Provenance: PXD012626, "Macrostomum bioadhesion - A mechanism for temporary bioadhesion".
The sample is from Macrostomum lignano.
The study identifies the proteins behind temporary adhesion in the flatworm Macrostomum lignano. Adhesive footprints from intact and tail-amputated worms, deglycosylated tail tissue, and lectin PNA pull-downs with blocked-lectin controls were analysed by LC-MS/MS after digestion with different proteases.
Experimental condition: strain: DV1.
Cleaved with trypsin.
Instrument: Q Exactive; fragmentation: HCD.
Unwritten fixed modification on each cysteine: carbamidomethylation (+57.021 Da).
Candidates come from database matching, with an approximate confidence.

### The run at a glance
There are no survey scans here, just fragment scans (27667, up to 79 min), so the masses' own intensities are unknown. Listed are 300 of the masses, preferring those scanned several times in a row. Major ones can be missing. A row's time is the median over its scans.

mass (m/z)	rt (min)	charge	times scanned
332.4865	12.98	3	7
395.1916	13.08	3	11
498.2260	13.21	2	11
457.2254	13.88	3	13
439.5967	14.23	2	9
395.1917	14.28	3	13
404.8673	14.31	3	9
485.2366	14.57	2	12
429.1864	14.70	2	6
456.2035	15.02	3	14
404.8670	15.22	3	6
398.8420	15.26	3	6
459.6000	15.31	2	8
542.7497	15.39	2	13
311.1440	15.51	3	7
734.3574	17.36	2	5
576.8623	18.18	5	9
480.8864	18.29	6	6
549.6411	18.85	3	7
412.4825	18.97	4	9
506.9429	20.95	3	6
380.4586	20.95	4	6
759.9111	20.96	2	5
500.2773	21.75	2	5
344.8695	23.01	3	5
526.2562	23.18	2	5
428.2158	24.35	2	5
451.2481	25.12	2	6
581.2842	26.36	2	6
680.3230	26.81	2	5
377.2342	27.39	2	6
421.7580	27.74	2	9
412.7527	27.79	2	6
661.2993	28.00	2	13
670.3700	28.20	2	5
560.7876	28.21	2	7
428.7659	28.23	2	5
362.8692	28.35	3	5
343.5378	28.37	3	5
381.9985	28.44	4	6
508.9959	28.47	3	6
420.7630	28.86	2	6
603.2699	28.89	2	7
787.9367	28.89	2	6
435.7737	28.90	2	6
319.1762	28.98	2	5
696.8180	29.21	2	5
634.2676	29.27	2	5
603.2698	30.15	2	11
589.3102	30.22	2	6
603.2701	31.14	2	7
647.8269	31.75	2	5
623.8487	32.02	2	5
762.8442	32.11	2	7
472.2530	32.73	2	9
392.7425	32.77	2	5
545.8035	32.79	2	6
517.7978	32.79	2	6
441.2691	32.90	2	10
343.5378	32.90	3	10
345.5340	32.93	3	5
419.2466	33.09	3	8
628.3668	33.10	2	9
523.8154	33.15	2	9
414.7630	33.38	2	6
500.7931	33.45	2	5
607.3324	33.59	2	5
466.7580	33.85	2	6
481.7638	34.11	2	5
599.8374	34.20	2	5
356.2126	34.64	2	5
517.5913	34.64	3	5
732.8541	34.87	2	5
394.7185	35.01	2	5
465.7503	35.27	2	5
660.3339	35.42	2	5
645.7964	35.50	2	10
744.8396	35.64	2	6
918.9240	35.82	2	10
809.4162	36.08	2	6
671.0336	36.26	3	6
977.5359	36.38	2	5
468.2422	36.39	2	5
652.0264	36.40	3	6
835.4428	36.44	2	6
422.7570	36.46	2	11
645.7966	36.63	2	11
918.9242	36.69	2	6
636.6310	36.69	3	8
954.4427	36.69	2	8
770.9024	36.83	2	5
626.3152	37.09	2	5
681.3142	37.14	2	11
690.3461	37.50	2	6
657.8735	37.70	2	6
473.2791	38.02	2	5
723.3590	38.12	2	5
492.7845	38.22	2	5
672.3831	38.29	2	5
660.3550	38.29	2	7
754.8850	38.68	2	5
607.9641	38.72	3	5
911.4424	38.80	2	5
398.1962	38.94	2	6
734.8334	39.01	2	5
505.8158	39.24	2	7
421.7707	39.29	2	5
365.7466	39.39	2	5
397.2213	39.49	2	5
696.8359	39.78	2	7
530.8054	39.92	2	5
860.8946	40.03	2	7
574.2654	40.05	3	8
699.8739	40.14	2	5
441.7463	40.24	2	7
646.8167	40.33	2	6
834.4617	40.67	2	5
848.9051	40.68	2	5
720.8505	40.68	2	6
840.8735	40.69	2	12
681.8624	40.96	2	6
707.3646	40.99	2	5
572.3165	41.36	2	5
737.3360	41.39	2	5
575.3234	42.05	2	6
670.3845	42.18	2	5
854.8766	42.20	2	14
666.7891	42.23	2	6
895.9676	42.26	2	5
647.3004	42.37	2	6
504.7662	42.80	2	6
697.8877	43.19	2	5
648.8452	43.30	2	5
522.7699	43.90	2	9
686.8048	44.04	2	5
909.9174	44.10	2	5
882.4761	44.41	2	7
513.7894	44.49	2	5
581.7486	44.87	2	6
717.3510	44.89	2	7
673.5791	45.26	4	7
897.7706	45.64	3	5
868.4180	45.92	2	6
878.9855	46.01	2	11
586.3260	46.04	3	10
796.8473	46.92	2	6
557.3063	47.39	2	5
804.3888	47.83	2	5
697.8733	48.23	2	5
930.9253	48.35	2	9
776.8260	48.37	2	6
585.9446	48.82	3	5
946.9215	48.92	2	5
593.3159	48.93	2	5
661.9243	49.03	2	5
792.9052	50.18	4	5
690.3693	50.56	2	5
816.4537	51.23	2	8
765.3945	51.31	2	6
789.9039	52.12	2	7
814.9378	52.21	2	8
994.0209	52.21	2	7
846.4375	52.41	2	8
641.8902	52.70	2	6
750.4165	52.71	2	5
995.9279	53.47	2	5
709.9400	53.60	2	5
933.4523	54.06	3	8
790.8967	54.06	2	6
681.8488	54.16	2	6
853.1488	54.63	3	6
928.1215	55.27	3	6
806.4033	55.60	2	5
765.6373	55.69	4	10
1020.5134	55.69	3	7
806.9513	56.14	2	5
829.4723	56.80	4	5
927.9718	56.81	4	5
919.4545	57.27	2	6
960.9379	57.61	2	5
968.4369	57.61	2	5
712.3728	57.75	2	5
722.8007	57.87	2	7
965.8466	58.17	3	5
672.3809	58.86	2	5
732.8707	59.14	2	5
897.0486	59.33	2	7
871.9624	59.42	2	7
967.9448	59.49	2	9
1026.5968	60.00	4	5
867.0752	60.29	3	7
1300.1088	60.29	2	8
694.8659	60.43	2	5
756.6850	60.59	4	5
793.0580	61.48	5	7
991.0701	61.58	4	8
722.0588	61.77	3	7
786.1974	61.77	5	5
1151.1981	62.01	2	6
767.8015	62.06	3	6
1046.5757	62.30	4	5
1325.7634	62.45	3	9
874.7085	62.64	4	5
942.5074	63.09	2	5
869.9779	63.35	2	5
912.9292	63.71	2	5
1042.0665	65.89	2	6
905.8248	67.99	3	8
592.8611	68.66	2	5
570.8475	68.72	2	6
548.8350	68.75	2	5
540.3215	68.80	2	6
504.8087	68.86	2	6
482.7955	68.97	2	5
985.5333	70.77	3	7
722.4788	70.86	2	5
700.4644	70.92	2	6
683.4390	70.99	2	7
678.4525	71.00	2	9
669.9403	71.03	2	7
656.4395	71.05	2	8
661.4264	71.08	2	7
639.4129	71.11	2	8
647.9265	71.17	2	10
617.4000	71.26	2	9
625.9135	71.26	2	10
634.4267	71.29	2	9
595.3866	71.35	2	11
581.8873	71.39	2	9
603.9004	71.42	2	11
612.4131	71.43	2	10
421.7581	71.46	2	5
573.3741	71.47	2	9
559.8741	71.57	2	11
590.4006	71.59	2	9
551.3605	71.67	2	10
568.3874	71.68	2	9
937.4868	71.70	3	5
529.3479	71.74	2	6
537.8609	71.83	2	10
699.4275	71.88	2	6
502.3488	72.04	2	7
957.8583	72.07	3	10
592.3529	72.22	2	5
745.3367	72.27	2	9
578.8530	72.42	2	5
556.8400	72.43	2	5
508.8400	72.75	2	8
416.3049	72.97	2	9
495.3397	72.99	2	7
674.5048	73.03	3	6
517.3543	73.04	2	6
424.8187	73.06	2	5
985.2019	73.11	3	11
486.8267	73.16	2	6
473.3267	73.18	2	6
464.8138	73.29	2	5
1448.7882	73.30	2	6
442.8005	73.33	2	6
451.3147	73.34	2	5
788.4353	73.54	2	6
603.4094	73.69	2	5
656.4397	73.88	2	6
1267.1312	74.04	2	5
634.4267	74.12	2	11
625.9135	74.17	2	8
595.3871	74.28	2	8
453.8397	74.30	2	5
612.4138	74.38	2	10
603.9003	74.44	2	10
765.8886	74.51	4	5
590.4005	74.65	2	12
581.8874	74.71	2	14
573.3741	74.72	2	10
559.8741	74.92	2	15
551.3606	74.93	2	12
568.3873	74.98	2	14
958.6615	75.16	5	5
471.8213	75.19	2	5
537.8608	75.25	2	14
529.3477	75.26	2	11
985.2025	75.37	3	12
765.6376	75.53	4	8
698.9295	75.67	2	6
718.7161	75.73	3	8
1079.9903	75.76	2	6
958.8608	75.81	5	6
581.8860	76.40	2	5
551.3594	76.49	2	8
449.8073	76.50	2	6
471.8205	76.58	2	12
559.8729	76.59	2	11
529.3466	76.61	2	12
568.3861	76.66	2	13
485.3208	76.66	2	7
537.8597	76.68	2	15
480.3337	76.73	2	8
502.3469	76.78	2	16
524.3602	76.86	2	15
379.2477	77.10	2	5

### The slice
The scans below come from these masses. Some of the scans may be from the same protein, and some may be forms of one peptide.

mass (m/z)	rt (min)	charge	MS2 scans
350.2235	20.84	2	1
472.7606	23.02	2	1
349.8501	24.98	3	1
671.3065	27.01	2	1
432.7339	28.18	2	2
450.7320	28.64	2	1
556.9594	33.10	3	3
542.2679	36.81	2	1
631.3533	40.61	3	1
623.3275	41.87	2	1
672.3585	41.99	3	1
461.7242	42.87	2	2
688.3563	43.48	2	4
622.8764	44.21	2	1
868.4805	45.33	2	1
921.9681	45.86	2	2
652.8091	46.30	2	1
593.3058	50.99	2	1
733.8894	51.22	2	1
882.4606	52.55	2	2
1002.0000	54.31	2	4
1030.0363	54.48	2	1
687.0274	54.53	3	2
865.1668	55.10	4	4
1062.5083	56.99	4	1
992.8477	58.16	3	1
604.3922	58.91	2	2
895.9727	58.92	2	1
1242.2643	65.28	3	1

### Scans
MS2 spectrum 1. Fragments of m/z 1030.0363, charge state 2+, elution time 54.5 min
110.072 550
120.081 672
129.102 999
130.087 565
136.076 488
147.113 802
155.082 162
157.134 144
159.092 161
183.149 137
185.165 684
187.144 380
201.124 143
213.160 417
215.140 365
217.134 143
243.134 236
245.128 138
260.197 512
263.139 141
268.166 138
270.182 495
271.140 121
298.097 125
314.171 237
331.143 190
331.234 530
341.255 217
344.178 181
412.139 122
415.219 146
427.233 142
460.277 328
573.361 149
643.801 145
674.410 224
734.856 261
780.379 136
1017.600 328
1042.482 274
Top hit: LVGVNCHFDPFVTLEAIK
How sure: 0.99
Source protein: Hcy-binding domain-containing protein (A0A1I8G173)
Identified fragments:
110.072 550 immonium H
120.081 672 immonium F
129.102 999 y1-H2O
130.087 565 y1-NH3
136.076 488 n/a
147.113 802 y1
155.082 162 n/a
157.134 144 n/a
159.092 161 n/a
183.149 137 n/a
185.165 684 a2
187.144 380 TL-CO internal
201.124 143 VT internal
213.160 417 b2
215.140 365 TL internal
217.134 143 PF-CO internal
243.134 236 LE internal
245.128 138 PF internal
260.197 512 y2
263.139 141 n/a
268.166 138 n/a
270.182 495 b3
271.140 121 GVN internal
298.097 125 CH internal
314.171 237 LEA internal
331.143 190 n/a
331.234 530 y3
341.255 217 n/a
344.178 181 n/a
412.139 122 NCH internal
415.219 146 TLEA internal
427.233 142 n/a
460.277 328 y4
573.361 149 y5
643.801 145 b11++
674.410 224 y6
734.856 261 b13-H2O++
780.379 136 b7
1017.600 328 y9
1042.482 274 b9

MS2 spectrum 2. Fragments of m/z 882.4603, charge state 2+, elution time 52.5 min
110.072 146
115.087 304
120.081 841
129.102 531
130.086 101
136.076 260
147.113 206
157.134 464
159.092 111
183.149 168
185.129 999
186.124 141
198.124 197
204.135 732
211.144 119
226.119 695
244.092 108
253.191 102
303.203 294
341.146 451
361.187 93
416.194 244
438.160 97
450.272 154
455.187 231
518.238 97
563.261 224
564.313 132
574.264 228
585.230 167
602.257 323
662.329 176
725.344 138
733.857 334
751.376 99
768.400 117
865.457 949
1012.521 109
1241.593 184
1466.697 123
Top hit: IAIPQDNFPGFNFVGK
How sure: 0.99
Source protein: KH_dom_type_1 domain-containing protein (A0A1I8GCA0)
Identified fragments:
110.072 146 n/a
115.087 304 n/a
120.081 841 immonium F
129.102 531 y1-H2O
130.086 101 y1-NH3
136.076 260 n/a
147.113 206 y1
157.134 464 a2
159.092 111 n/a
183.149 168 IP-CO internal
185.129 999 b2
186.124 141 y2-H2O
198.124 197 PQ-CO internal
204.135 732 y2
211.144 119 IP internal
226.119 695 PQ internal
244.092 108 QD internal
253.191 102 n/a
303.203 294 y3
341.146 451 PQD internal
361.187 93 NFV internal
416.194 244 NFPG internal
438.160 97 n/a
450.272 154 y4
455.187 231 PQDN internal
518.238 97 n/a
563.261 224 PGFNF internal
564.313 132 y5
574.264 228 n/a
585.230 167 n/a
602.257 323 PQDNF internal
662.329 176 PGFNFV internal
725.344 138 y13-NH3++
733.857 334 y13++
751.376 99 y7-NH3
768.400 117 y7
865.457 949 y8
1012.521 109 y9
1241.593 184 y11
1466.697 123 y13

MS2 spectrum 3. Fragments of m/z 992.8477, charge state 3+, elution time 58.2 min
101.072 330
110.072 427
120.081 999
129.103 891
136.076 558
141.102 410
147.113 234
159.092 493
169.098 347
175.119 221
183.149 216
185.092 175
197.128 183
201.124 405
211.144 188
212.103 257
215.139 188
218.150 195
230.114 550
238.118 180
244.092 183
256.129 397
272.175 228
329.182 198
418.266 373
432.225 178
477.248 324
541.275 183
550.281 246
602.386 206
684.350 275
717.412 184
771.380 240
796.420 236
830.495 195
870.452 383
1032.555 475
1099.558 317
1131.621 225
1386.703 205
Top hit: MGREPLSVTQLSSPASGFVSDIDALSLAK
How sure: 0.90
Source protein: Thymidine phosphorylase (A0A1I8HVY2)
Identified fragments:
101.072 330 immonium Q
110.072 427 n/a
120.081 999 immonium F
129.103 891 y1-H2O
136.076 558 n/a
141.102 410 PA-CO internal
147.113 234 y1
159.092 493 n/a
169.098 347 PA internal
175.119 221 n/a
183.149 216 PL-CO internal
185.092 175 SP internal
197.128 183 n/a
201.124 405 y2-NH3
211.144 188 PL internal
212.103 257 TQ-H2O internal
215.139 188 n/a
218.150 195 y2
230.114 550 TQ internal
238.118 180 SPA-H2O internal
244.092 183 n/a
256.129 397 SPA internal
272.175 228 n/a
329.182 198 VTQ internal
418.266 373 y4
432.225 178 n/a
477.248 324 b9-H2O++
541.275 183 b10-H2O++
550.281 246 b10++
602.386 206 y6
684.350 275 b6
717.412 184 y7
771.380 240 b7
796.420 236 n/a
830.495 195 y8
870.452 383 b8
1032.555 475 y10
1099.558 317 b10
1131.621 225 y11
1386.703 205 b13

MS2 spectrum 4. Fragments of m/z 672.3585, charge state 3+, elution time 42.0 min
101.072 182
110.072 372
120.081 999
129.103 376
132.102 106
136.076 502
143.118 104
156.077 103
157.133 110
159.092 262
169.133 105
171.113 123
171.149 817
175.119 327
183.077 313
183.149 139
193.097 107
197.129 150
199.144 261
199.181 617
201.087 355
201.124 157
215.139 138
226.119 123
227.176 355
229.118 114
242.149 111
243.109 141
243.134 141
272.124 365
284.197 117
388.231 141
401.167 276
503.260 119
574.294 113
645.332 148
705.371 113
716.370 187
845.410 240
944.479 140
Top hit: ILVNQGVSEALADKLCER
How sure: 0.60
Source protein: Thymidine phosphorylase (A0A1I8HVY2), if the peptide is right
Identified fragments:
101.072 182 immonium Q
110.072 372 n/a
120.081 999 n/a
129.103 376 n/a
132.102 106 n/a
136.076 502 n/a
143.118 104 n/a
156.077 103 n/a
157.133 110 n/a
159.092 262 n/a
169.133 105 n/a
171.113 123 n/a
171.149 817 n/a
175.119 327 y1
183.077 313 n/a
183.149 139 n/a
193.097 107 n/a
197.129 150 n/a
199.144 261 n/a
199.181 617 a2
201.087 355 n/a
201.124 157 n/a
215.139 138 n/a
226.119 123 n/a
227.176 355 b2
229.118 114 n/a
242.149 111 n/a
243.109 141 n/a
243.134 141 n/a
272.124 365 n/a
284.197 117 n/a
388.231 141 n/a
401.167 276 n/a
503.260 119 n/a
574.294 113 n/a
645.332 148 n/a
705.371 113 y5
716.370 187 n/a
845.410 240 y15++
944.479 140 n/a

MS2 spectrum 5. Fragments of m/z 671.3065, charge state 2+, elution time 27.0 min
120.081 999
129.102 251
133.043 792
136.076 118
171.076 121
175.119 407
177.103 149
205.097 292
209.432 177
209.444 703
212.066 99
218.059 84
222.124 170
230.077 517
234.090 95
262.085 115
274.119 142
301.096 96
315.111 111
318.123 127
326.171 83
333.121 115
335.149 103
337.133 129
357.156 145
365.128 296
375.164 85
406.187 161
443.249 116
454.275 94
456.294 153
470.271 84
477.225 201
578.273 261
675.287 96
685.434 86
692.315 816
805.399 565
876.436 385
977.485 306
Top hit: FGCTAINTAACR
How sure: 0.99
Source protein: Hcy-binding domain-containing protein (A0A1I8G173)
Identified fragments:
120.081 999 immonium F
129.102 251 n/a
133.043 792 immonium C(cam)
136.076 118 n/a
171.076 121 n/a
175.119 407 y1
177.103 149 a2
205.097 292 b2
209.432 177 n/a
209.444 703 n/a
212.066 99 n/a
218.059 84 GC internal
222.124 170 n/a
230.077 517 n/a
234.090 95 CT-CO internal
262.085 115 CT internal
274.119 142 n/a
301.096 96 n/a
315.111 111 CTA-H2O internal
318.123 127 y2-NH3
326.171 83 n/a
333.121 115 CTA internal
335.149 103 y2
337.133 129 a3
357.156 145 n/a
365.128 296 b3
375.164 85 n/a
406.187 161 y3
443.249 116 n/a
454.275 94 n/a
456.294 153 n/a
470.271 84 n/a
477.225 201 y4
578.273 261 y5
675.287 96 y6-NH3
685.434 86 n/a
692.315 816 y6
805.399 565 y7
876.436 385 y8
977.485 306 y9

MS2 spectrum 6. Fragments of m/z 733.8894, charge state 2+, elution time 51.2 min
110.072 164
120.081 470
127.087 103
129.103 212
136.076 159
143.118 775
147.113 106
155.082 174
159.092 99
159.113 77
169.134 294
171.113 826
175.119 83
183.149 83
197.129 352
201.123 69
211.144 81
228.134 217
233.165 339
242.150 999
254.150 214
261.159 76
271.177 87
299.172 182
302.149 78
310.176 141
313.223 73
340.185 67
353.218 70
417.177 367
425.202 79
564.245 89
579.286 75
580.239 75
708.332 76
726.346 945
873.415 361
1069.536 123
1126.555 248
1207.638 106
Top hit: GLAVGPVFPGFDYK
How sure: 0.99
Source protein: Biotin-protein ligase N-terminal domain-containing protein (BOX15_Mlig002225g2, A0A267GJY5)
Identified fragments:
110.072 164 n/a
120.081 470 immonium F
127.087 103 GP-CO internal
129.103 212 y1-H2O
136.076 159 immonium Y
143.118 775 a2
147.113 106 y1
155.082 174 GP internal
159.092 99 n/a
159.113 77 n/a
169.134 294 PV-CO internal
171.113 826 b2
175.119 83 n/a
183.149 83 n/a
197.129 352 PV internal
201.123 69 n/a
211.144 81 n/a
228.134 217 AVG internal
233.165 339 n/a
242.150 999 b3
254.150 214 VGP internal
261.159 76 n/a
271.177 87 n/a
299.172 182 n/a
302.149 78 FPG internal
310.176 141 y2
313.223 73 n/a
340.185 67 n/a
353.218 70 VGPV internal
417.177 367 PGFD internal
425.202 79 y3
564.245 89 n/a
579.286 75 n/a
580.239 75 PGFDY internal
708.332 76 y6-H2O
726.346 945 y6
873.415 361 y7
1069.536 123 y9
1126.555 248 y10
1207.638 106 n/a

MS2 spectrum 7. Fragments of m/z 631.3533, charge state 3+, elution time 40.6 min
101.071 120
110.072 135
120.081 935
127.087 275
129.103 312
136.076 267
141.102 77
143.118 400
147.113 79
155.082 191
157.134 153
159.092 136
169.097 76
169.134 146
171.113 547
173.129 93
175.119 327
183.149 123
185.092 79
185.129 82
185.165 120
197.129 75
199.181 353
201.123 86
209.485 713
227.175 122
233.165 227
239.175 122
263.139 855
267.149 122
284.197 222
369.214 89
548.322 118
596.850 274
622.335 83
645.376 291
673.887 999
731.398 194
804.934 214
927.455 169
Top hit: VALFDGPPPVGGAGLVNRR
How sure: 0.90
Source protein: omega-amidase (A0A1I8GQD5)
Identified fragments:
101.071 120 n/a
110.072 135 n/a
120.081 935 immonium F
127.087 275 GP-CO internal
129.103 312 n/a
136.076 267 n/a
141.102 77 n/a
143.118 400 a2
147.113 79 n/a
155.082 191 GP internal
157.134 153 AL-CO internal
159.092 136 n/a
169.097 76 n/a
169.134 146 PV-CO internal
171.113 547 b2
173.129 93 n/a
175.119 327 y1
183.149 123 n/a
185.092 79 n/a
185.129 82 AL internal
185.165 120 n/a
197.129 75 PV internal
199.181 353 n/a
201.123 86 n/a
209.485 713 n/a
227.175 122 n/a
233.165 227 n/a
239.175 122 n/a
263.139 855 n/a
267.149 122 n/a
284.197 222 b3
369.214 89 n/a
548.322 118 y11++
596.850 274 y12++
622.335 83 n/a
645.376 291 y13++
673.887 999 y14++
731.398 194 y15++
804.934 214 y16++
927.455 169 n/a

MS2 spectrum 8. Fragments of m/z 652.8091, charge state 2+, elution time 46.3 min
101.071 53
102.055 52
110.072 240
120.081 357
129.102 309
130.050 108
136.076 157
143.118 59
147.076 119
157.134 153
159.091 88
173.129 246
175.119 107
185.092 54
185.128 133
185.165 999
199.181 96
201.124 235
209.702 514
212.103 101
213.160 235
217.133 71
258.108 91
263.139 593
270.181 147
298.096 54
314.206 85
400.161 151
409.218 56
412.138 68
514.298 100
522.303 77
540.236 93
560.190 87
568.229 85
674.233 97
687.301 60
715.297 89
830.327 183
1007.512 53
Top hit: none found

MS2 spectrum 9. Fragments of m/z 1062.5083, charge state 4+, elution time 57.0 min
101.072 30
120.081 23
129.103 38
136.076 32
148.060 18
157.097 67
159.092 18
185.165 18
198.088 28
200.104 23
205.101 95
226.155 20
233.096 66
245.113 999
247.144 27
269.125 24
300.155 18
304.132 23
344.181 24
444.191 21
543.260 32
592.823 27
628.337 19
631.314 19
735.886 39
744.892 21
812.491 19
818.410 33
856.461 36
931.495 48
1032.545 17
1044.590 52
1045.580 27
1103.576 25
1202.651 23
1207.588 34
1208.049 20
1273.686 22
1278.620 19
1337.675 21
Top hit: unknown

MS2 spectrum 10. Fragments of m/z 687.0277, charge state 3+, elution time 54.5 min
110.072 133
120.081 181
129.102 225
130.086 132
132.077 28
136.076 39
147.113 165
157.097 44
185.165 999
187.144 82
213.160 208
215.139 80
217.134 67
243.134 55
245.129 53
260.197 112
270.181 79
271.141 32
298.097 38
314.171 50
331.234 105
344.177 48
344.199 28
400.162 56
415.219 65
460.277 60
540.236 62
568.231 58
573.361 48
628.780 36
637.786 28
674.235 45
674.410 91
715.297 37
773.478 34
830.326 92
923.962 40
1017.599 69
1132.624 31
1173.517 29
The same neutral mass as scan 1, in a different charge state and at about the same time. The peaks in common include that scan's b3, y1, y2, y3, y4, y5, y6 and y9.
Top hit: LVGVNCHFDPFVTLEAIK
How sure: 0.99
Source protein: Hcy-binding domain-containing protein (A0A1I8G173)
Identified fragments:
110.072 133 immonium H
120.081 181 immonium F
129.102 225 y1-H2O
130.086 132 y1-NH3
132.077 28 n/a
136.076 39 n/a
147.113 165 y1
157.097 44 VG internal
185.165 999 a2
187.144 82 TL-CO internal
213.160 208 b2
215.139 80 TL internal
217.134 67 PF-CO internal
243.134 55 LE internal
245.129 53 PF internal
260.197 112 y2
270.181 79 b3
271.141 32 GVN internal
298.097 38 CH internal
314.171 50 LEA internal
331.234 105 y3
344.177 48 n/a
344.199 28 PFV internal
400.162 56 HFD internal
415.219 65 TLEA internal
460.277 60 y4
540.236 62 n/a
568.231 58 n/a
573.361 48 y5
628.780 36 n/a
637.786 28 n/a
674.235 45 n/a
674.410 91 y6
715.297 37 n/a
773.478 34 y7
830.326 92 n/a
923.962 40 y16++
1017.599 69 y9
1132.624 31 y10
1173.517 29 n/a

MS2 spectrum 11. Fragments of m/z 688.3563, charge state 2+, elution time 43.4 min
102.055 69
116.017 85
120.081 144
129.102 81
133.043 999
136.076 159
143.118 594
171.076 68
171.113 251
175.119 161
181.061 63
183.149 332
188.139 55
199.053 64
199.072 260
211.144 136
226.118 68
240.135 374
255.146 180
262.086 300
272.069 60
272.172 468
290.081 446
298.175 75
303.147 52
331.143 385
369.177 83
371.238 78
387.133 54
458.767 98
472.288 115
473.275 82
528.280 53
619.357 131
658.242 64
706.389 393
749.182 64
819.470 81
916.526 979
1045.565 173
Top hit: GLCEPISFTVPR
How sure: 0.99
Source protein: Coronin (BOX15_Mlig007859g1, A0A267G1U2)
Identified fragments:
102.055 69 immonium E
116.017 85 n/a
120.081 144 immonium F
129.102 81 n/a
133.043 999 immonium C(cam)
136.076 159 n/a
143.118 594 a2
171.076 68 n/a
171.113 251 b2
175.119 161 y1
181.061 63 n/a
183.149 332 PI-CO internal
188.139 55 n/a
199.053 64 n/a
199.072 260 n/a
211.144 136 PI internal
226.118 68 n/a
240.135 374 n/a
255.146 180 y2-NH3
262.086 300 CE-CO internal
272.069 60 CE-H2O internal
272.172 468 y2
290.081 446 CE internal
298.175 75 PIS internal
303.147 52 a3
331.143 385 b3
369.177 83 n/a
371.238 78 y3
387.133 54 CEP internal
458.767 98 y8++
472.288 115 y4
473.275 82 n/a
528.280 53 n/a
619.357 131 y5
658.242 64 n/a
706.389 393 y6
749.182 64 n/a
819.470 81 y7
916.526 979 y8
1045.565 173 y9

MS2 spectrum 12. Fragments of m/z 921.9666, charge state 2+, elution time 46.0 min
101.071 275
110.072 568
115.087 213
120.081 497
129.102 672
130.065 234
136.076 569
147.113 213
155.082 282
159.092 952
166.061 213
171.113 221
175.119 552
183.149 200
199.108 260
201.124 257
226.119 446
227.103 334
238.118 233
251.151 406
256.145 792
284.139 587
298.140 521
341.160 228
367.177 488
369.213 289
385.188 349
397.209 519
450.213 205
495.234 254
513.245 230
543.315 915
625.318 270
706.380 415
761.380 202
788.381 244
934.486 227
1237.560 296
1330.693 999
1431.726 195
Top hit: AGPWTPEAVVEYPEAVK
How sure: 0.90
Source protein: Hcy-binding domain-containing protein (A0A1I8G173)
Identified fragments:
101.071 275 a2
110.072 568 n/a
115.087 213 n/a
120.081 497 n/a
129.102 672 y1-H2O
130.065 234 n/a
136.076 569 immonium Y
147.113 213 y1
155.082 282 n/a
159.092 952 immonium W
166.061 213 n/a
171.113 221 n/a
175.119 552 n/a
183.149 200 n/a
199.108 260 n/a
201.124 257 n/a
226.119 446 b3
227.103 334 n/a
238.118 233 n/a
251.151 406 n/a
256.145 792 n/a
284.139 587 n/a
298.140 521 PEA internal
341.160 228 GPW internal
367.177 488 PWT-H2O internal
369.213 289 n/a
385.188 349 PWT internal
397.209 519 PEAV internal
450.213 205 n/a
495.234 254 b5-H2O
513.245 230 b5
543.315 915 y5
625.318 270 PEAVVE internal
706.380 415 y6
761.380 202 n/a
788.381 244 n/a
934.486 227 y8
1237.560 296 n/a
1330.693 999 y12
1431.726 195 y13

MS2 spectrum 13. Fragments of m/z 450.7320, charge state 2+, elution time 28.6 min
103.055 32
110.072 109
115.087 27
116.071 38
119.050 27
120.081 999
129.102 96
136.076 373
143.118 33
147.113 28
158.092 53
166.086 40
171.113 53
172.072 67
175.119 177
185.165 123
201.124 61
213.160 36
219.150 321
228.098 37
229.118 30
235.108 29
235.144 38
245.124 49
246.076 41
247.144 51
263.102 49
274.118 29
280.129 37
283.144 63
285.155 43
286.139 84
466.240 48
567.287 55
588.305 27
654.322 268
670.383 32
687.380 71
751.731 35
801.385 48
Top hit: VFSTGFSR
How sure: 0.99
Source protein: Coronin (BOX15_Mlig007859g1, A0A267G1U2)
Identified fragments:
103.055 32 n/a
110.072 109 n/a
115.087 27 n/a
116.071 38 n/a
119.050 27 n/a
120.081 999 immonium F
129.102 96 n/a
136.076 373 n/a
143.118 33 n/a
147.113 28 n/a
158.092 53 y1-NH3
166.086 40 n/a
171.113 53 n/a
172.072 67 n/a
175.119 177 y1
185.165 123 n/a
201.124 61 n/a
213.160 36 n/a
219.150 321 a2
228.098 37 n/a
229.118 30 n/a
235.108 29 FS internal
235.144 38 n/a
245.124 49 y2-NH3
246.076 41 n/a
247.144 51 b2
263.102 49 n/a
274.118 29 n/a
280.129 37 n/a
283.144 63 n/a
285.155 43 n/a
286.139 84 n/a
466.240 48 y4
567.287 55 y5
588.305 27 n/a
654.322 268 y6
670.383 32 n/a
687.380 71 n/a
751.731 35 n/a
801.385 48 y7

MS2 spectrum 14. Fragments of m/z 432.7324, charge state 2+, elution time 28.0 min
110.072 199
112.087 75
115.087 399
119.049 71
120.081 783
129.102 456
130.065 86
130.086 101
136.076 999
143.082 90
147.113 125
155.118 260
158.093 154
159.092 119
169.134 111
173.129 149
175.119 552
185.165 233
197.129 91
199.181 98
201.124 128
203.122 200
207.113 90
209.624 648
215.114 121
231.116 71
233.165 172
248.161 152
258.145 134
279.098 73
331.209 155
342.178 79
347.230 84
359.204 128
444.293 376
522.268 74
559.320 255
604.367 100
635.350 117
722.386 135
Top hit: AAYDLGVR
How sure: 0.90
Source protein: Hcy-binding domain-containing protein (A0A1I8G173)
Identified fragments:
110.072 199 n/a
112.087 75 immonium R-NH3
115.087 399 a2
119.049 71 n/a
120.081 783 n/a
129.102 456 n/a
130.065 86 n/a
130.086 101 n/a
136.076 999 immonium Y
143.082 90 b2
147.113 125 n/a
155.118 260 n/a
158.093 154 y1-NH3
159.092 119 n/a
169.134 111 n/a
173.129 149 n/a
175.119 552 y1
185.165 233 n/a
197.129 91 n/a
199.181 98 n/a
201.124 128 n/a
203.122 200 n/a
207.113 90 n/a
209.624 648 n/a
215.114 121 n/a
231.116 71 n/a
233.165 172 n/a
248.161 152 n/a
258.145 134 n/a
279.098 73 n/a
331.209 155 y3
342.178 79 n/a
347.230 84 n/a
359.204 128 n/a
444.293 376 y4
522.268 74 n/a
559.320 255 y5
604.367 100 n/a
635.350 117 n/a
722.386 135 y6

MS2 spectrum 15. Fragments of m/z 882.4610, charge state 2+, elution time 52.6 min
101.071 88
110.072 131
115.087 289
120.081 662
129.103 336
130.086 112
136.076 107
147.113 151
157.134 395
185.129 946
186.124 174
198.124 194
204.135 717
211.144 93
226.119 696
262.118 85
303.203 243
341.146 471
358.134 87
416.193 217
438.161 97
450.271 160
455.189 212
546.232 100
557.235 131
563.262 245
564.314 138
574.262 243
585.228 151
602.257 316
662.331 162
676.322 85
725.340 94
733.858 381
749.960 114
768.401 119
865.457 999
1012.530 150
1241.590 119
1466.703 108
Same precursor as scan 2 and at about the same time. The peaks in common include scan 2's y4, y5, y7, y8, y9, y11, y13 and y13++.
Top hit: IAIPQDNFPGFNFVGK
How sure: 0.99
Source protein: KH_dom_type_1 domain-containing protein (A0A1I8GCA0)
Identified fragments:
101.071 88 immonium Q
110.072 131 n/a
115.087 289 n/a
120.081 662 immonium F
129.103 336 y1-H2O
130.086 112 y1-NH3
136.076 107 n/a
147.113 151 y1
157.134 395 a2
185.129 946 b2
186.124 174 y2-H2O
198.124 194 PQ-CO internal
204.135 717 y2
211.144 93 IP internal
226.119 696 PQ internal
262.118 85 NF internal
303.203 243 y3
341.146 471 PQD internal
358.134 87 QDN internal
416.193 217 NFPG internal
438.161 97 n/a
450.271 160 y4
455.189 212 PQDN internal
546.232 100 n/a
557.235 131 n/a
563.262 245 PGFNF internal
564.314 138 y5
574.262 243 n/a
585.228 151 n/a
602.257 316 PQDNF internal
662.331 162 PGFNFV internal
676.322 85 y12-H2O++
725.340 94 y13-NH3++
733.858 381 y13++
749.960 114 n/a
768.401 119 y7
865.457 999 y8
1012.530 150 y9
1241.590 119 y11
1466.703 108 y13

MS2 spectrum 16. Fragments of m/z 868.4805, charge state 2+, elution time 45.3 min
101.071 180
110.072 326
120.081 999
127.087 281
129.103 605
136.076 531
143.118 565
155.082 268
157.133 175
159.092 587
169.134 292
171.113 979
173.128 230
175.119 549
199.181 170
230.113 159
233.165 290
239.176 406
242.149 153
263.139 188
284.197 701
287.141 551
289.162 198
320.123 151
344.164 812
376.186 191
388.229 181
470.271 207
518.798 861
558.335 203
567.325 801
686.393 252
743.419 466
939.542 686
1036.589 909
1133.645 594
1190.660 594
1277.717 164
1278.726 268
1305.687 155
Relative to scan 7, this peptide measures about 156.09 Da lighter. The peaks in common include that scan's b2, b3 and y1. Shifted by that mass, divided by the ion's charge: that scan's y11++ to 470.271 (y10++ here), y12++ to 518.798 (y11++ here), y13++ to 567.325 (y12++ here).
Top hit: VALFDGPPPVGGAGLVNR
How sure: 0.99
Source protein: omega-amidase (A0A1I8GQD5)
Identified fragments:
101.071 180 n/a
110.072 326 n/a
120.081 999 immonium F
127.087 281 GP-CO internal
129.103 605 n/a
136.076 531 n/a
143.118 565 a2
155.082 268 GP internal
157.133 175 n/a
159.092 587 n/a
169.134 292 n/a
171.113 979 b2
173.128 230 n/a
175.119 549 y1
199.181 170 n/a
230.113 159 n/a
233.165 290 n/a
239.176 406 n/a
242.149 153 AGL internal
263.139 188 n/a
284.197 701 b3
287.141 551 n/a
289.162 198 y2
320.123 151 FDG internal
344.164 812 n/a
376.186 191 LFD internal
388.229 181 y3
470.271 207 y10++
518.798 861 y11++
558.335 203 y5
567.325 801 y12++
686.393 252 y7
743.419 466 y8
939.542 686 y10
1036.589 909 y11
1133.645 594 y12
1190.660 594 y13
1277.717 164 n/a
1278.726 268 n/a
1305.687 155 y14

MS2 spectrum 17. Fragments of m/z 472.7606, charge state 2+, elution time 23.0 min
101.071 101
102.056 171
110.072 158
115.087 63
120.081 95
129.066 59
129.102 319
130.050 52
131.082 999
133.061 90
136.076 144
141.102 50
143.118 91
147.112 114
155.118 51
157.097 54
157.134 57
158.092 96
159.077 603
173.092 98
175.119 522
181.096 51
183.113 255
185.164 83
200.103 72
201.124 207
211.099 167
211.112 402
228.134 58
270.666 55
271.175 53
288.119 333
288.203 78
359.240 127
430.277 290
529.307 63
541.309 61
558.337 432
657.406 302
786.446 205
Top hit: SAEVQAALR
How sure: 0.99
Source protein: Uncharacterized protein (BOX15_Mlig009104g1, A0A267GVC3)
Identified fragments:
101.071 101 immonium Q
102.056 171 immonium E
110.072 158 n/a
115.087 63 n/a
120.081 95 n/a
129.066 59 n/a
129.102 319 n/a
130.050 52 n/a
131.082 999 a2
133.061 90 n/a
136.076 144 n/a
141.102 50 n/a
143.118 91 n/a
147.112 114 n/a
155.118 51 n/a
157.097 54 n/a
157.134 57 n/a
158.092 96 y1-NH3
159.077 603 b2
173.092 98 n/a
175.119 522 y1
181.096 51 n/a
183.113 255 n/a
185.164 83 n/a
200.103 72 QA internal
201.124 207 n/a
211.099 167 n/a
211.112 402 n/a
228.134 58 VQ internal
270.666 55 n/a
271.175 53 y2-NH3
288.119 333 b3
288.203 78 y2
359.240 127 y3
430.277 290 y4
529.307 63 n/a
541.309 61 y5-NH3
558.337 432 y5
657.406 302 y6
786.446 205 y7

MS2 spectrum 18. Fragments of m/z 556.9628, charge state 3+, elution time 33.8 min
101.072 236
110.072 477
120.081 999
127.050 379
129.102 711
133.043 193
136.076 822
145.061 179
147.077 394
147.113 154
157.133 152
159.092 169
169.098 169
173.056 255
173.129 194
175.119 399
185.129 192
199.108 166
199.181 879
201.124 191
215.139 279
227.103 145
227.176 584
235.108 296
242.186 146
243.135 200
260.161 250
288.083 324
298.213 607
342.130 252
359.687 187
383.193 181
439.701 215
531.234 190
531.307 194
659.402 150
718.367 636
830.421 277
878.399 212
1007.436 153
Top hit: LLAQQDAVSLVCHSK
How sure: 0.90
Source protein: Uncharacterized protein (BOX15_Mlig009104g1, A0A267GVC3)
Identified fragments:
101.072 236 immonium Q
110.072 477 immonium H
120.081 999 n/a
127.050 379 n/a
129.102 711 y1-H2O
133.043 193 immonium C(cam)
136.076 822 n/a
145.061 179 n/a
147.077 394 n/a
147.113 154 y1
157.133 152 n/a
159.092 169 n/a
169.098 169 n/a
173.056 255 n/a
173.129 194 n/a
175.119 399 n/a
185.129 192 n/a
199.108 166 n/a
199.181 879 a2
201.124 191 n/a
215.139 279 n/a
227.103 145 n/a
227.176 584 b2
235.108 296 n/a
242.186 146 n/a
243.135 200 n/a
260.161 250 n/a
288.083 324 n/a
298.213 607 b3
342.130 252 n/a
359.687 187 n/a
383.193 181 n/a
439.701 215 n/a
531.234 190 y4
531.307 194 n/a
659.402 150 n/a
718.367 636 b13++
830.421 277 y7
878.399 212 n/a
1007.436 153 n/a

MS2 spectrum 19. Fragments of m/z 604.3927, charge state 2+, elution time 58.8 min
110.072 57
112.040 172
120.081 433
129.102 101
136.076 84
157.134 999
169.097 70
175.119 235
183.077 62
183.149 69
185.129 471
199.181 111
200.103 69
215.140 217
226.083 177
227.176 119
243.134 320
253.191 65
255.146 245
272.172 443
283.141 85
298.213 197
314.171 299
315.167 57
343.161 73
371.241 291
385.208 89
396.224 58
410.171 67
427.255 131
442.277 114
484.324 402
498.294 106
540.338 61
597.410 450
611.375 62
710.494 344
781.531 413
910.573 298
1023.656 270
Top hit: AILEALLLVPR
How sure: 0.99
Source protein: ClpX-type ZB domain-containing protein (BOX15_Mlig009138g1, A0A267EWY1)
Identified fragments:
110.072 57 n/a
112.040 172 n/a
120.081 433 n/a
129.102 101 n/a
136.076 84 n/a
157.134 999 a2
169.097 70 n/a
175.119 235 y1
183.077 62 n/a
183.149 69 n/a
185.129 471 b2
199.181 111 IL-CO internal
200.103 69 n/a
215.140 217 LE-CO internal
226.083 177 n/a
227.176 119 IL internal
243.134 320 LE internal
253.191 65 n/a
255.146 245 y2-NH3
272.172 443 y2
283.141 85 n/a
298.213 197 b3
314.171 299 LEA internal
315.167 57 n/a
343.161 73 n/a
371.241 291 y3
385.208 89 n/a
396.224 58 n/a
410.171 67 n/a
427.255 131 b4
442.277 114 n/a
484.324 402 y4
498.294 106 b5
540.338 61 n/a
597.410 450 y5
611.375 62 b6
710.494 344 y6
781.531 413 y7
910.573 298 y8
1023.656 270 y9

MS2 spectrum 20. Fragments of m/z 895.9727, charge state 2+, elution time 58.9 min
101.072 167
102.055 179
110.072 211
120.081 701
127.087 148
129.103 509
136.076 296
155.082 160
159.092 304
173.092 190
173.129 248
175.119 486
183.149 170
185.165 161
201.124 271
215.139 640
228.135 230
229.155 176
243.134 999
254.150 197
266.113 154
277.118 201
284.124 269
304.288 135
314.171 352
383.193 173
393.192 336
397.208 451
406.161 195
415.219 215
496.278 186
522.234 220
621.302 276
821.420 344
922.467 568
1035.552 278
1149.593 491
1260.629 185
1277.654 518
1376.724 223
Top hit: LEATVQNLTSLVESMR
How sure: 0.99
Source protein: Coronin (BOX15_Mlig007859g1, A0A267G1U2)
Identified fragments:
101.072 167 immonium Q
102.055 179 immonium E
110.072 211 n/a
120.081 701 n/a
127.087 148 n/a
129.103 509 n/a
136.076 296 n/a
155.082 160 AT-H2O internal
159.092 304 n/a
173.092 190 AT internal
173.129 248 TV-CO internal
175.119 486 y1
183.149 170 n/a
185.165 161 n/a
201.124 271 TV internal
215.139 640 a2
228.135 230 VQ internal
229.155 176 n/a
243.134 999 b2
254.150 197 n/a
266.113 154 n/a
277.118 201 n/a
284.124 269 n/a
304.288 135 n/a
314.171 352 b3
383.193 173 n/a
393.192 336 y3
397.208 451 b4-H2O
406.161 195 n/a
415.219 215 b4
496.278 186 b5-H2O
522.234 220 y4
621.302 276 y5
821.420 344 y7
922.467 568 y8
1035.552 278 y9
1149.593 491 y10
1260.629 185 y11-NH3
1277.654 518 y11
1376.724 223 y12

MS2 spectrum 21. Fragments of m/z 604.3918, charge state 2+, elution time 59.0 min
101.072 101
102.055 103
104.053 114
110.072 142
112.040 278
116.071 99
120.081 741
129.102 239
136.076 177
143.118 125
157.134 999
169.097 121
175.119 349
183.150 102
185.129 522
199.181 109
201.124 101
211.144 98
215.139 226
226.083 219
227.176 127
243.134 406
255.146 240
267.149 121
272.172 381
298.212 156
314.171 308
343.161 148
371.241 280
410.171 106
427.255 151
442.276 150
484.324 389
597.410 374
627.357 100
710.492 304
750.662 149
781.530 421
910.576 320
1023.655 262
The same precursor as scan 19 and at about the same time. Recurring here: that scan's y2, y3, y4, y5, y6, y7, y8 and y9.
Top hit: AILEALLLVPR
How sure: 0.99
Source protein: ClpX-type ZB domain-containing protein (BOX15_Mlig009138g1, A0A267EWY1)
Identified fragments:
101.072 101 n/a
102.055 103 immonium E
104.053 114 n/a
110.072 142 n/a
112.040 278 n/a
116.071 99 n/a
120.081 741 n/a
129.102 239 n/a
136.076 177 n/a
143.118 125 n/a
157.134 999 a2
169.097 121 n/a
175.119 349 y1
183.150 102 n/a
185.129 522 b2
199.181 109 IL-CO internal
201.124 101 n/a
211.144 98 n/a
215.139 226 LE-CO internal
226.083 219 n/a
227.176 127 IL internal
243.134 406 LE internal
255.146 240 y2-NH3
267.149 121 n/a
272.172 381 y2
298.212 156 b3
314.171 308 LEA internal
343.161 148 n/a
371.241 280 y3
410.171 106 n/a
427.255 151 b4
442.276 150 n/a
484.324 389 y4
597.410 374 y5
627.357 100 n/a
710.492 304 y6
750.662 149 n/a
781.530 421 y7
910.576 320 y8
1023.655 262 y9

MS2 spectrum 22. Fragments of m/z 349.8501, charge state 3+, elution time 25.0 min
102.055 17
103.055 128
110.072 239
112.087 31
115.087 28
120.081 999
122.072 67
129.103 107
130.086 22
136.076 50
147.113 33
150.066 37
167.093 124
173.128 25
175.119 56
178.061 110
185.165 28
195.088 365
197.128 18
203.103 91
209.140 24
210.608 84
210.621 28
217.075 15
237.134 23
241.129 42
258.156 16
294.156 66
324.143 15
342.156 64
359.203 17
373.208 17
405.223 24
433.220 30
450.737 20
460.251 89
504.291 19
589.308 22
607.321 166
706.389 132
Top hit: FGHVFTRPS
How sure: 0.99
Source protein: Uncharacterized protein (BOX15_Mlig021435g1, A0A267FLV4)
Identified fragments:
102.055 17 n/a
103.055 128 n/a
110.072 239 immonium H
112.087 31 immonium R-NH3
115.087 28 n/a
120.081 999 immonium F
122.072 67 n/a
129.103 107 n/a
130.086 22 n/a
136.076 50 n/a
147.113 33 n/a
150.066 37 n/a
167.093 124 GH-CO internal
173.128 25 n/a
175.119 56 n/a
178.061 110 n/a
185.165 28 n/a
195.088 365 GH internal
197.128 18 n/a
203.103 91 y2
209.140 24 HV-CO internal
210.608 84 n/a
210.621 28 n/a
217.075 15 n/a
237.134 23 HV internal
241.129 42 n/a
258.156 16 TR internal
294.156 66 GHV internal
324.143 15 b3-H2O
342.156 64 b3
359.203 17 y3
373.208 17 n/a
405.223 24 FTR internal
433.220 30 n/a
450.737 20 y8++
460.251 89 y4
504.291 19 VFTR internal
589.308 22 y5-H2O
607.321 166 y5
706.389 132 y6

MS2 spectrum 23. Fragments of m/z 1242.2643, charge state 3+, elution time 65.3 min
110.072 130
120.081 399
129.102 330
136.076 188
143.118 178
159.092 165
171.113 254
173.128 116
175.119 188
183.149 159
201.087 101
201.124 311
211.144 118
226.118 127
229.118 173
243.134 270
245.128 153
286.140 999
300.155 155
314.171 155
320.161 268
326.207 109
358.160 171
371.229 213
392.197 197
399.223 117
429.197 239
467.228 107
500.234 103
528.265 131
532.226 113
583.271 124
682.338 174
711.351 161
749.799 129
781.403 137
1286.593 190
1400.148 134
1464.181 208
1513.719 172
Top hit: VADLEATVQNLTSLVESMRDSMAQLTSECEQLR
How sure: 0.60
Source protein: Coronin (BOX15_Mlig007859g1, A0A267G1U2), if the peptide is right
Identified fragments:
110.072 130 n/a
120.081 399 n/a
129.102 330 n/a
136.076 188 n/a
143.118 178 a2
159.092 165 n/a
171.113 254 b2
173.128 116 n/a
175.119 188 y1
183.149 159 n/a
201.087 101 n/a
201.124 311 n/a
211.144 118 n/a
226.118 127 n/a
229.118 173 n/a
243.134 270 n/a
245.128 153 n/a
286.140 999 b3
300.155 155 ADL internal
314.171 155 LEA internal
320.161 268 n/a
326.207 109 n/a
358.160 171 DLE internal
371.229 213 a4
392.197 197 n/a
399.223 117 b4
429.197 239 ADLE internal
467.228 107 n/a
500.234 103 n/a
528.265 131 b5
532.226 113 n/a
583.271 124 n/a
682.338 174 b7-H2O
711.351 161 n/a
749.799 129 n/a
781.403 137 b8-H2O
1286.593 190 n/a
1400.148 134 n/a
1464.181 208 n/a
1513.719 172 n/a

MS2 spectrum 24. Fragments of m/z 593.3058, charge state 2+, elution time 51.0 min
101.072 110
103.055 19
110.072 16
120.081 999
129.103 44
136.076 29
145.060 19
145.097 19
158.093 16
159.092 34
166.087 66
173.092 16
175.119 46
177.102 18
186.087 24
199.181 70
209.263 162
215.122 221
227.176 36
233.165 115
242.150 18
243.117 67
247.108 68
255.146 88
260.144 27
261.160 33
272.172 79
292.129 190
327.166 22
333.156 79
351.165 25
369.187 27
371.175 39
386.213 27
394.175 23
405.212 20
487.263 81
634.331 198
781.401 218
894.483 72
Top hit: SGFLFFTNPR
How sure: 0.99
Source protein: omega-amidase (A0A1I8GQD5)
Identified fragments:
101.072 110 n/a
103.055 19 n/a
110.072 16 n/a
120.081 999 immonium F
129.103 44 n/a
136.076 29 n/a
145.060 19 b2
145.097 19 n/a
158.093 16 y1-NH3
159.092 34 n/a
166.087 66 n/a
173.092 16 n/a
175.119 46 y1
177.102 18 n/a
186.087 24 n/a
199.181 70 n/a
209.263 162 n/a
215.122 221 n/a
227.176 36 n/a
233.165 115 FL-CO internal
242.150 18 n/a
243.117 67 n/a
247.108 68 n/a
255.146 88 y2-NH3
260.144 27 n/a
261.160 33 FL internal
272.172 79 y2
292.129 190 b3
327.166 22 n/a
333.156 79 n/a
351.165 25 n/a
369.187 27 y3-NH3
371.175 39 n/a
386.213 27 y3
394.175 23 n/a
405.212 20 b4
487.263 81 y4
634.331 198 y5
781.401 218 y6
894.483 72 y7

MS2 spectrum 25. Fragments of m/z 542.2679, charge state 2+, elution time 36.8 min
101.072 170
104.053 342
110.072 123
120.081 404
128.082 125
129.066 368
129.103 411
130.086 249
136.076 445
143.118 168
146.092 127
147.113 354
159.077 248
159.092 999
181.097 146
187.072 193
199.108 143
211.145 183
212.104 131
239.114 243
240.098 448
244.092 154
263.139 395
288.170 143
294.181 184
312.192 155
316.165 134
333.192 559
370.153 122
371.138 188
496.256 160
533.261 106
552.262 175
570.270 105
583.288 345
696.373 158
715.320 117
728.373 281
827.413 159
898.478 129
Top hit: QQMLSYWK
How sure: 0.99
Source protein: Uncharacterized protein (BOX15_Mlig021435g1, A0A267FLV4)
Identified fragments:
101.072 170 a1
104.053 342 immonium M
110.072 123 n/a
120.081 404 n/a
128.082 125 n/a
129.066 368 n/a
129.103 411 y1-H2O
130.086 249 y1-NH3
136.076 445 immonium Y
143.118 168 n/a
146.092 127 n/a
147.113 354 y1
159.077 248 n/a
159.092 999 immonium W
181.097 146 n/a
187.072 193 n/a
199.108 143 n/a
211.145 183 n/a
212.104 131 n/a
239.114 243 b2-H2O
240.098 448 b2-NH3
244.092 154 n/a
263.139 395 n/a
288.170 143 n/a
294.181 184 n/a
312.192 155 n/a
316.165 134 y2-NH3
333.192 559 y2
370.153 122 b3-H2O
371.138 188 b3-NH3
496.256 160 y3
533.261 106 parent-H2O++
552.262 175 n/a
570.270 105 b5-H2O
583.288 345 y4
696.373 158 y5
715.320 117 n/a
728.373 281 n/a
827.413 159 y6
898.478 129 n/a

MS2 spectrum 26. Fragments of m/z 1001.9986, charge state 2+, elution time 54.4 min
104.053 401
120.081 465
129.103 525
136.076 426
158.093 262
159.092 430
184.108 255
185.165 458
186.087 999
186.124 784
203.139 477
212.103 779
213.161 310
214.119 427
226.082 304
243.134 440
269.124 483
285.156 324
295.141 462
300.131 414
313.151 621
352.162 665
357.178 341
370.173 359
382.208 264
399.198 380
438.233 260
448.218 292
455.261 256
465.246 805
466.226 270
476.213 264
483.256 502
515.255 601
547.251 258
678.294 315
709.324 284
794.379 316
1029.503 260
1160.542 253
Top hit: no peptide assigned

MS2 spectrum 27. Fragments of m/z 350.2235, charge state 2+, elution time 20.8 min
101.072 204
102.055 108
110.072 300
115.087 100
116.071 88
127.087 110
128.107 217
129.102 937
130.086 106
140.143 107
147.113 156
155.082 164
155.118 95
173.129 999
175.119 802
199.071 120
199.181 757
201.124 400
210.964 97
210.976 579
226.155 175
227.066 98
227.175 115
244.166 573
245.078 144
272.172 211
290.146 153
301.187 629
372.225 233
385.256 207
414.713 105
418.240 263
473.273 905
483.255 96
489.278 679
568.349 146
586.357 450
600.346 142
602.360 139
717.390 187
Top hit: LLTAGPK
How sure: 0.99
Source protein: Single-stranded DNA-binding protein (BOX15_Mlig002424g1, A0A267DU37)
Identified fragments:
101.072 204 n/a
102.055 108 n/a
110.072 300 n/a
115.087 100 n/a
116.071 88 n/a
127.087 110 n/a
128.107 217 n/a
129.102 937 y1-H2O
130.086 106 y1-NH3
140.143 107 n/a
147.113 156 y1
155.082 164 n/a
155.118 95 n/a
173.129 999 n/a
175.119 802 n/a
199.071 120 n/a
199.181 757 a2
201.124 400 n/a
210.964 97 n/a
210.976 579 n/a
226.155 175 y2-H2O
227.066 98 n/a
227.175 115 b2
244.166 573 y2
245.078 144 n/a
272.172 211 n/a
290.146 153 n/a
301.187 629 y3
372.225 233 y4
385.256 207 n/a
414.713 105 n/a
418.240 263 n/a
473.273 905 y5
483.255 96 n/a
489.278 679 n/a
568.349 146 y6-H2O
586.357 450 y6
600.346 142 n/a
602.360 139 n/a
717.390 187 n/a
Looks chimeric with: TVEDIAKDR/3 at m/z 349.52, with y1 175.119 | b2 201.124 | y2 290.146 | y3 418.240 | y4 489.278 | y5 602.360 | y6 717.390

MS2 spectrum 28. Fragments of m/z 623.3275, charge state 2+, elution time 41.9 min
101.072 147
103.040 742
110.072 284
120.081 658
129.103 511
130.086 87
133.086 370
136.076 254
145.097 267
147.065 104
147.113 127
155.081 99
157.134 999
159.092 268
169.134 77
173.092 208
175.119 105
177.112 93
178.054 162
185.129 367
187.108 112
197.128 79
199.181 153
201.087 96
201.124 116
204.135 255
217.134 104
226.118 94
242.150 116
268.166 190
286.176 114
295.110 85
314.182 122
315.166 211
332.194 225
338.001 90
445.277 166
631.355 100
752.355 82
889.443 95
Top hit: ALTAEEWLQGK
How sure: 0.99
Source protein: Coronin (BOX15_Mlig007859g1, A0A267G1U2)
Identified fragments:
101.072 147 immonium Q
103.040 742 n/a
110.072 284 n/a
120.081 658 n/a
129.103 511 y1-H2O
130.086 87 y1-NH3
133.086 370 n/a
136.076 254 n/a
145.097 267 n/a
147.065 104 n/a
147.113 127 y1
155.081 99 n/a
157.134 999 a2
159.092 268 immonium W
169.134 77 n/a
173.092 208 n/a
175.119 105 n/a
177.112 93 n/a
178.054 162 n/a
185.129 367 b2
187.108 112 y2-NH3
197.128 79 n/a
199.181 153 n/a
201.087 96 n/a
201.124 116 n/a
204.135 255 y2
217.134 104 n/a
226.118 94 n/a
242.150 116 n/a
268.166 190 b3-H2O
286.176 114 b3
295.110 85 n/a
314.182 122 y3-H2O
315.166 211 y3-NH3
332.194 225 y3
338.001 90 n/a
445.277 166 y4
631.355 100 y5
752.355 82 n/a
889.443 95 y7

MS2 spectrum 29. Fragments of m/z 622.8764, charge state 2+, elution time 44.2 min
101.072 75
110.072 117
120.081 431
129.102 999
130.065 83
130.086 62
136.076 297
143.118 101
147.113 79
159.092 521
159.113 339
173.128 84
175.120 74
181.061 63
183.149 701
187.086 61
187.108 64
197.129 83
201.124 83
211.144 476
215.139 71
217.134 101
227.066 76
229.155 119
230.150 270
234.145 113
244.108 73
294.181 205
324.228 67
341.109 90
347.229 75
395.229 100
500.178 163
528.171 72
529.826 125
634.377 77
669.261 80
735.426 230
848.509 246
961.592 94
Top hit: SVPLITSSILSK
How sure: 0.99
Source protein: Thymidine phosphorylase (A0A1I8HVY2)
Identified fragments:
101.072 75 n/a
110.072 117 n/a
120.081 431 n/a
129.102 999 y1-H2O
130.065 83 n/a
130.086 62 y1-NH3
136.076 297 n/a
143.118 101 n/a
147.113 79 y1
159.092 521 n/a
159.113 339 a2
173.128 84 n/a
175.120 74 n/a
181.061 63 n/a
183.149 701 n/a
187.086 61 n/a
187.108 64 b2
197.129 83 n/a
201.124 83 n/a
211.144 476 n/a
215.139 71 n/a
217.134 101 n/a
227.066 76 n/a
229.155 119 n/a
230.150 270 n/a
234.145 113 y2
244.108 73 n/a
294.181 205 n/a
324.228 67 PLI internal
341.109 90 n/a
347.229 75 y3
395.229 100 n/a
500.178 163 n/a
528.171 72 n/a
529.826 125 y10++
634.377 77 y6
669.261 80 n/a
735.426 230 y7
848.509 246 y8
961.592 94 y9

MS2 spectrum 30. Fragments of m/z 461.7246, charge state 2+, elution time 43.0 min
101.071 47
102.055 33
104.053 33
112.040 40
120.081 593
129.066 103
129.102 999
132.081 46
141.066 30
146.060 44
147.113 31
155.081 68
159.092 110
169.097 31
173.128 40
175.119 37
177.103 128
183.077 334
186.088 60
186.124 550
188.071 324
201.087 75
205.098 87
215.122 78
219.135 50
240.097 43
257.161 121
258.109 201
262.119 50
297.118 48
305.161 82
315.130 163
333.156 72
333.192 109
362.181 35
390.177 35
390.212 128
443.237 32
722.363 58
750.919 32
Top hit: EAGGYRGGR
How sure: 0.90
Source protein: KH_dom_type_1 domain-containing protein (A0A1I8GCA0)
Identified fragments:
101.071 47 n/a
102.055 33 a1
104.053 33 n/a
112.040 40 n/a
120.081 593 n/a
129.066 103 n/a
129.102 999 n/a
132.081 46 n/a
141.066 30 n/a
146.060 44 n/a
147.113 31 n/a
155.081 68 n/a
159.092 110 n/a
169.097 31 n/a
173.128 40 n/a
175.119 37 y1
177.103 128 n/a
183.077 334 b2-H2O
186.088 60 n/a
186.124 550 n/a
188.071 324 n/a
201.087 75 b2
205.098 87 n/a
215.122 78 n/a
219.135 50 n/a
240.097 43 b3-H2O
257.161 121 n/a
258.109 201 b3
262.119 50 n/a
297.118 48 b4-H2O
305.161 82 n/a
315.130 163 b4
333.156 72 n/a
333.192 109 n/a
362.181 35 n/a
390.177 35 n/a
390.212 128 n/a
443.237 32 n/a
722.363 58 y7
750.919 32 n/a

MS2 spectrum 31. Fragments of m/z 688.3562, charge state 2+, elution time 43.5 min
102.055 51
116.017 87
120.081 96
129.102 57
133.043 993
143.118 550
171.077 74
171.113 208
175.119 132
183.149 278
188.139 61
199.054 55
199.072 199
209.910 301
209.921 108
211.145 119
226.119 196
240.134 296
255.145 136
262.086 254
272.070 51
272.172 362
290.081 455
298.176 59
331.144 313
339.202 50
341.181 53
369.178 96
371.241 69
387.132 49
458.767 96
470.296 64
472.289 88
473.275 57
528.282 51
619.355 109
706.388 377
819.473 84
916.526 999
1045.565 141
Same precursor as scan 11 and at about the same time. The peaks in common include that scan's y3, y4, y5, y6, y7, y8, y8++ and y9.
Top hit: GLCEPISFTVPR
How sure: 0.99
Source protein: Coronin (BOX15_Mlig007859g1, A0A267G1U2)
Identified fragments:
102.055 51 immonium E
116.017 87 n/a
120.081 96 immonium F
129.102 57 n/a
133.043 993 immonium C(cam)
143.118 550 a2
171.077 74 n/a
171.113 208 b2
175.119 132 y1
183.149 278 PI-CO internal
188.139 61 n/a
199.054 55 n/a
199.072 199 n/a
209.910 301 n/a
209.921 108 n/a
211.145 119 PI internal
226.119 196 n/a
240.134 296 n/a
255.145 136 y2-NH3
262.086 254 CE-CO internal
272.070 51 CE-H2O internal
272.172 362 y2
290.081 455 CE internal
298.176 59 PIS internal
331.144 313 b3
339.202 50 n/a
341.181 53 n/a
369.178 96 n/a
371.241 69 y3
387.132 49 CEP internal
458.767 96 y8++
470.296 64 n/a
472.289 88 y4
473.275 57 n/a
528.282 51 n/a
619.355 109 y5
706.388 377 y6
819.473 84 y7
916.526 999 y8
1045.565 141 y9

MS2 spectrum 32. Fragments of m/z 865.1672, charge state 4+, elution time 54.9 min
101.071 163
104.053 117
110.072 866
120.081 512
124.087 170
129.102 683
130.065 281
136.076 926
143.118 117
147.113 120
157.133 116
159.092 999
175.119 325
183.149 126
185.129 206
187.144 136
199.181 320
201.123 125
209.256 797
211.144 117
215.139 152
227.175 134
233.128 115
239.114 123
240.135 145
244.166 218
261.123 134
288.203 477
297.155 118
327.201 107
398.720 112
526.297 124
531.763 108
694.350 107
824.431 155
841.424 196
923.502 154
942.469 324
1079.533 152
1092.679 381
Top hit: no reliable match

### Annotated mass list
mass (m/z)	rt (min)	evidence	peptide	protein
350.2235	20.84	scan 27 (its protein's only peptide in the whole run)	LLTAGPK	Single-stranded DNA-binding protein (A0A267DU37) (rests on one peptide)
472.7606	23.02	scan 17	SAEVQAALR	Uncharacterized protein (A0A267GVC3)
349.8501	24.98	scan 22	FGHVFTRPS	Uncharacterized protein (A0A267FLV4)
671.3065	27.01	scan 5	FGCTAINTAACR	Hcy-binding domain-containing protein (A0A1I8G173)
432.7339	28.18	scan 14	AAYDLGVR	Hcy-binding domain-containing protein (A0A1I8G173)
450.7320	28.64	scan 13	VFSTGFSR	Coronin (A0A267G1U2)
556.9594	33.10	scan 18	LLAQQDAVSLVCHSK	Uncharacterized protein (A0A267GVC3)
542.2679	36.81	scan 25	QQMLSYWK	Uncharacterized protein (A0A267FLV4)
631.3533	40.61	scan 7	VALFDGPPPVGGAGLVNRR	omega-amidase (A0A1I8GQD5)
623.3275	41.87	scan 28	ALTAEEWLQGK	Coronin (A0A267G1U2)
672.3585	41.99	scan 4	ILVNQGVSEALADKLCER (uncertain)	Thymidine phosphorylase (A0A1I8HVY2), if the peptide is right
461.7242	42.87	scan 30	EAGGYRGGR	KH_dom_type_1 domain-containing protein (A0A1I8GCA0)
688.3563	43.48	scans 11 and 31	GLCEPISFTVPR	Coronin (A0A267G1U2)
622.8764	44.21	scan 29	SVPLITSSILSK	Thymidine phosphorylase (A0A1I8HVY2)
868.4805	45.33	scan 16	VALFDGPPPVGGAGLVNR	omega-amidase (A0A1I8GQD5)
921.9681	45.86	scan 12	AGPWTPEAVVEYPEAVK	Hcy-binding domain-containing protein (A0A1I8G173)
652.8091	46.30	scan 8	unknown	-
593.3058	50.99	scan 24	SGFLFFTNPR	omega-amidase (A0A1I8GQD5)
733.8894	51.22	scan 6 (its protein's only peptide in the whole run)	GLAVGPVFPGFDYK	Biotin-protein ligase N-terminal domain-containing protein (A0A267GJY5) (rests on one peptide)
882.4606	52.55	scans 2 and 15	IAIPQDNFPGFNFVGK	KH_dom_type_1 domain-containing protein (A0A1I8GCA0)
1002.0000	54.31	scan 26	unknown	-
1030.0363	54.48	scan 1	LVGVNCHFDPFVTLEAIK	Hcy-binding domain-containing protein (A0A1I8G173)
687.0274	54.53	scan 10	LVGVNCHFDPFVTLEAIK	Hcy-binding domain-containing protein (A0A1I8G173)
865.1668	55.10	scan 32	unknown	-
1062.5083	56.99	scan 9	unknown	-
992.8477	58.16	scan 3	MGREPLSVTQLSSPASGFVSDIDALSLAK	Thymidine phosphorylase (A0A1I8HVY2)
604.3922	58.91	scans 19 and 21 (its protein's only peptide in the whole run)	AILEALLLVPR	ClpX-type ZB domain-containing protein (A0A267EWY1) (rests on one peptide)
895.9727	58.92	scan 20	LEATVQNLTSLVESMR	Coronin (A0A267G1U2)
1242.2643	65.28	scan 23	VADLEATVQNLTSLVESMRDSMAQLTSECEQLR (uncertain)	Coronin (A0A267G1U2), if the peptide is right

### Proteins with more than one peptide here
- Scans 1, 5, 10, 12 and 14: 4 peptides of Hcy-binding domain-containing protein (A0A1I8G173). These scans cover residues 36-52, 89-100, 207-224 and 282-289 of its 402 residues.
- Scans 2, 15 and 30: 2 peptides of KH_dom_type_1 domain-containing protein (A0A1I8GCA0). These scans cover residues 83-98 and 250-258 of its 346 residues.
- Scans 3 and 29: 2 peptides of Thymidine phosphorylase (A0A1I8HVY2). These scans cover residues 181-192 and 348-376 of its 842 residues. Scan 4 may belong here too.
- Scans 7, 16 and 24: 3 peptides of omega-amidase (A0A1I8GQD5). These scans cover residues 407-425 and 675-684 of its 1581 residues.
- Scans 11, 13, 20, 28 and 31: 4 peptides of Coronin (BOX15_Mlig007859g1, A0A267G1U2). These scans cover residues 234-241, 343-354, 373-383 and 470-485 of its 504 residues. Scan 23 may belong here too.
- Scans 17 and 18: 2 peptides of Uncharacterized protein (BOX15_Mlig009104g1, A0A267GVC3). These scans cover residues 26-40 and 396-404 of its 426 residues.
- Scans 22 and 25: 2 peptides of Uncharacterized protein (BOX15_Mlig021435g1, A0A267FLV4). These scans cover residues 9-16 and 192-200 of its 480 residues.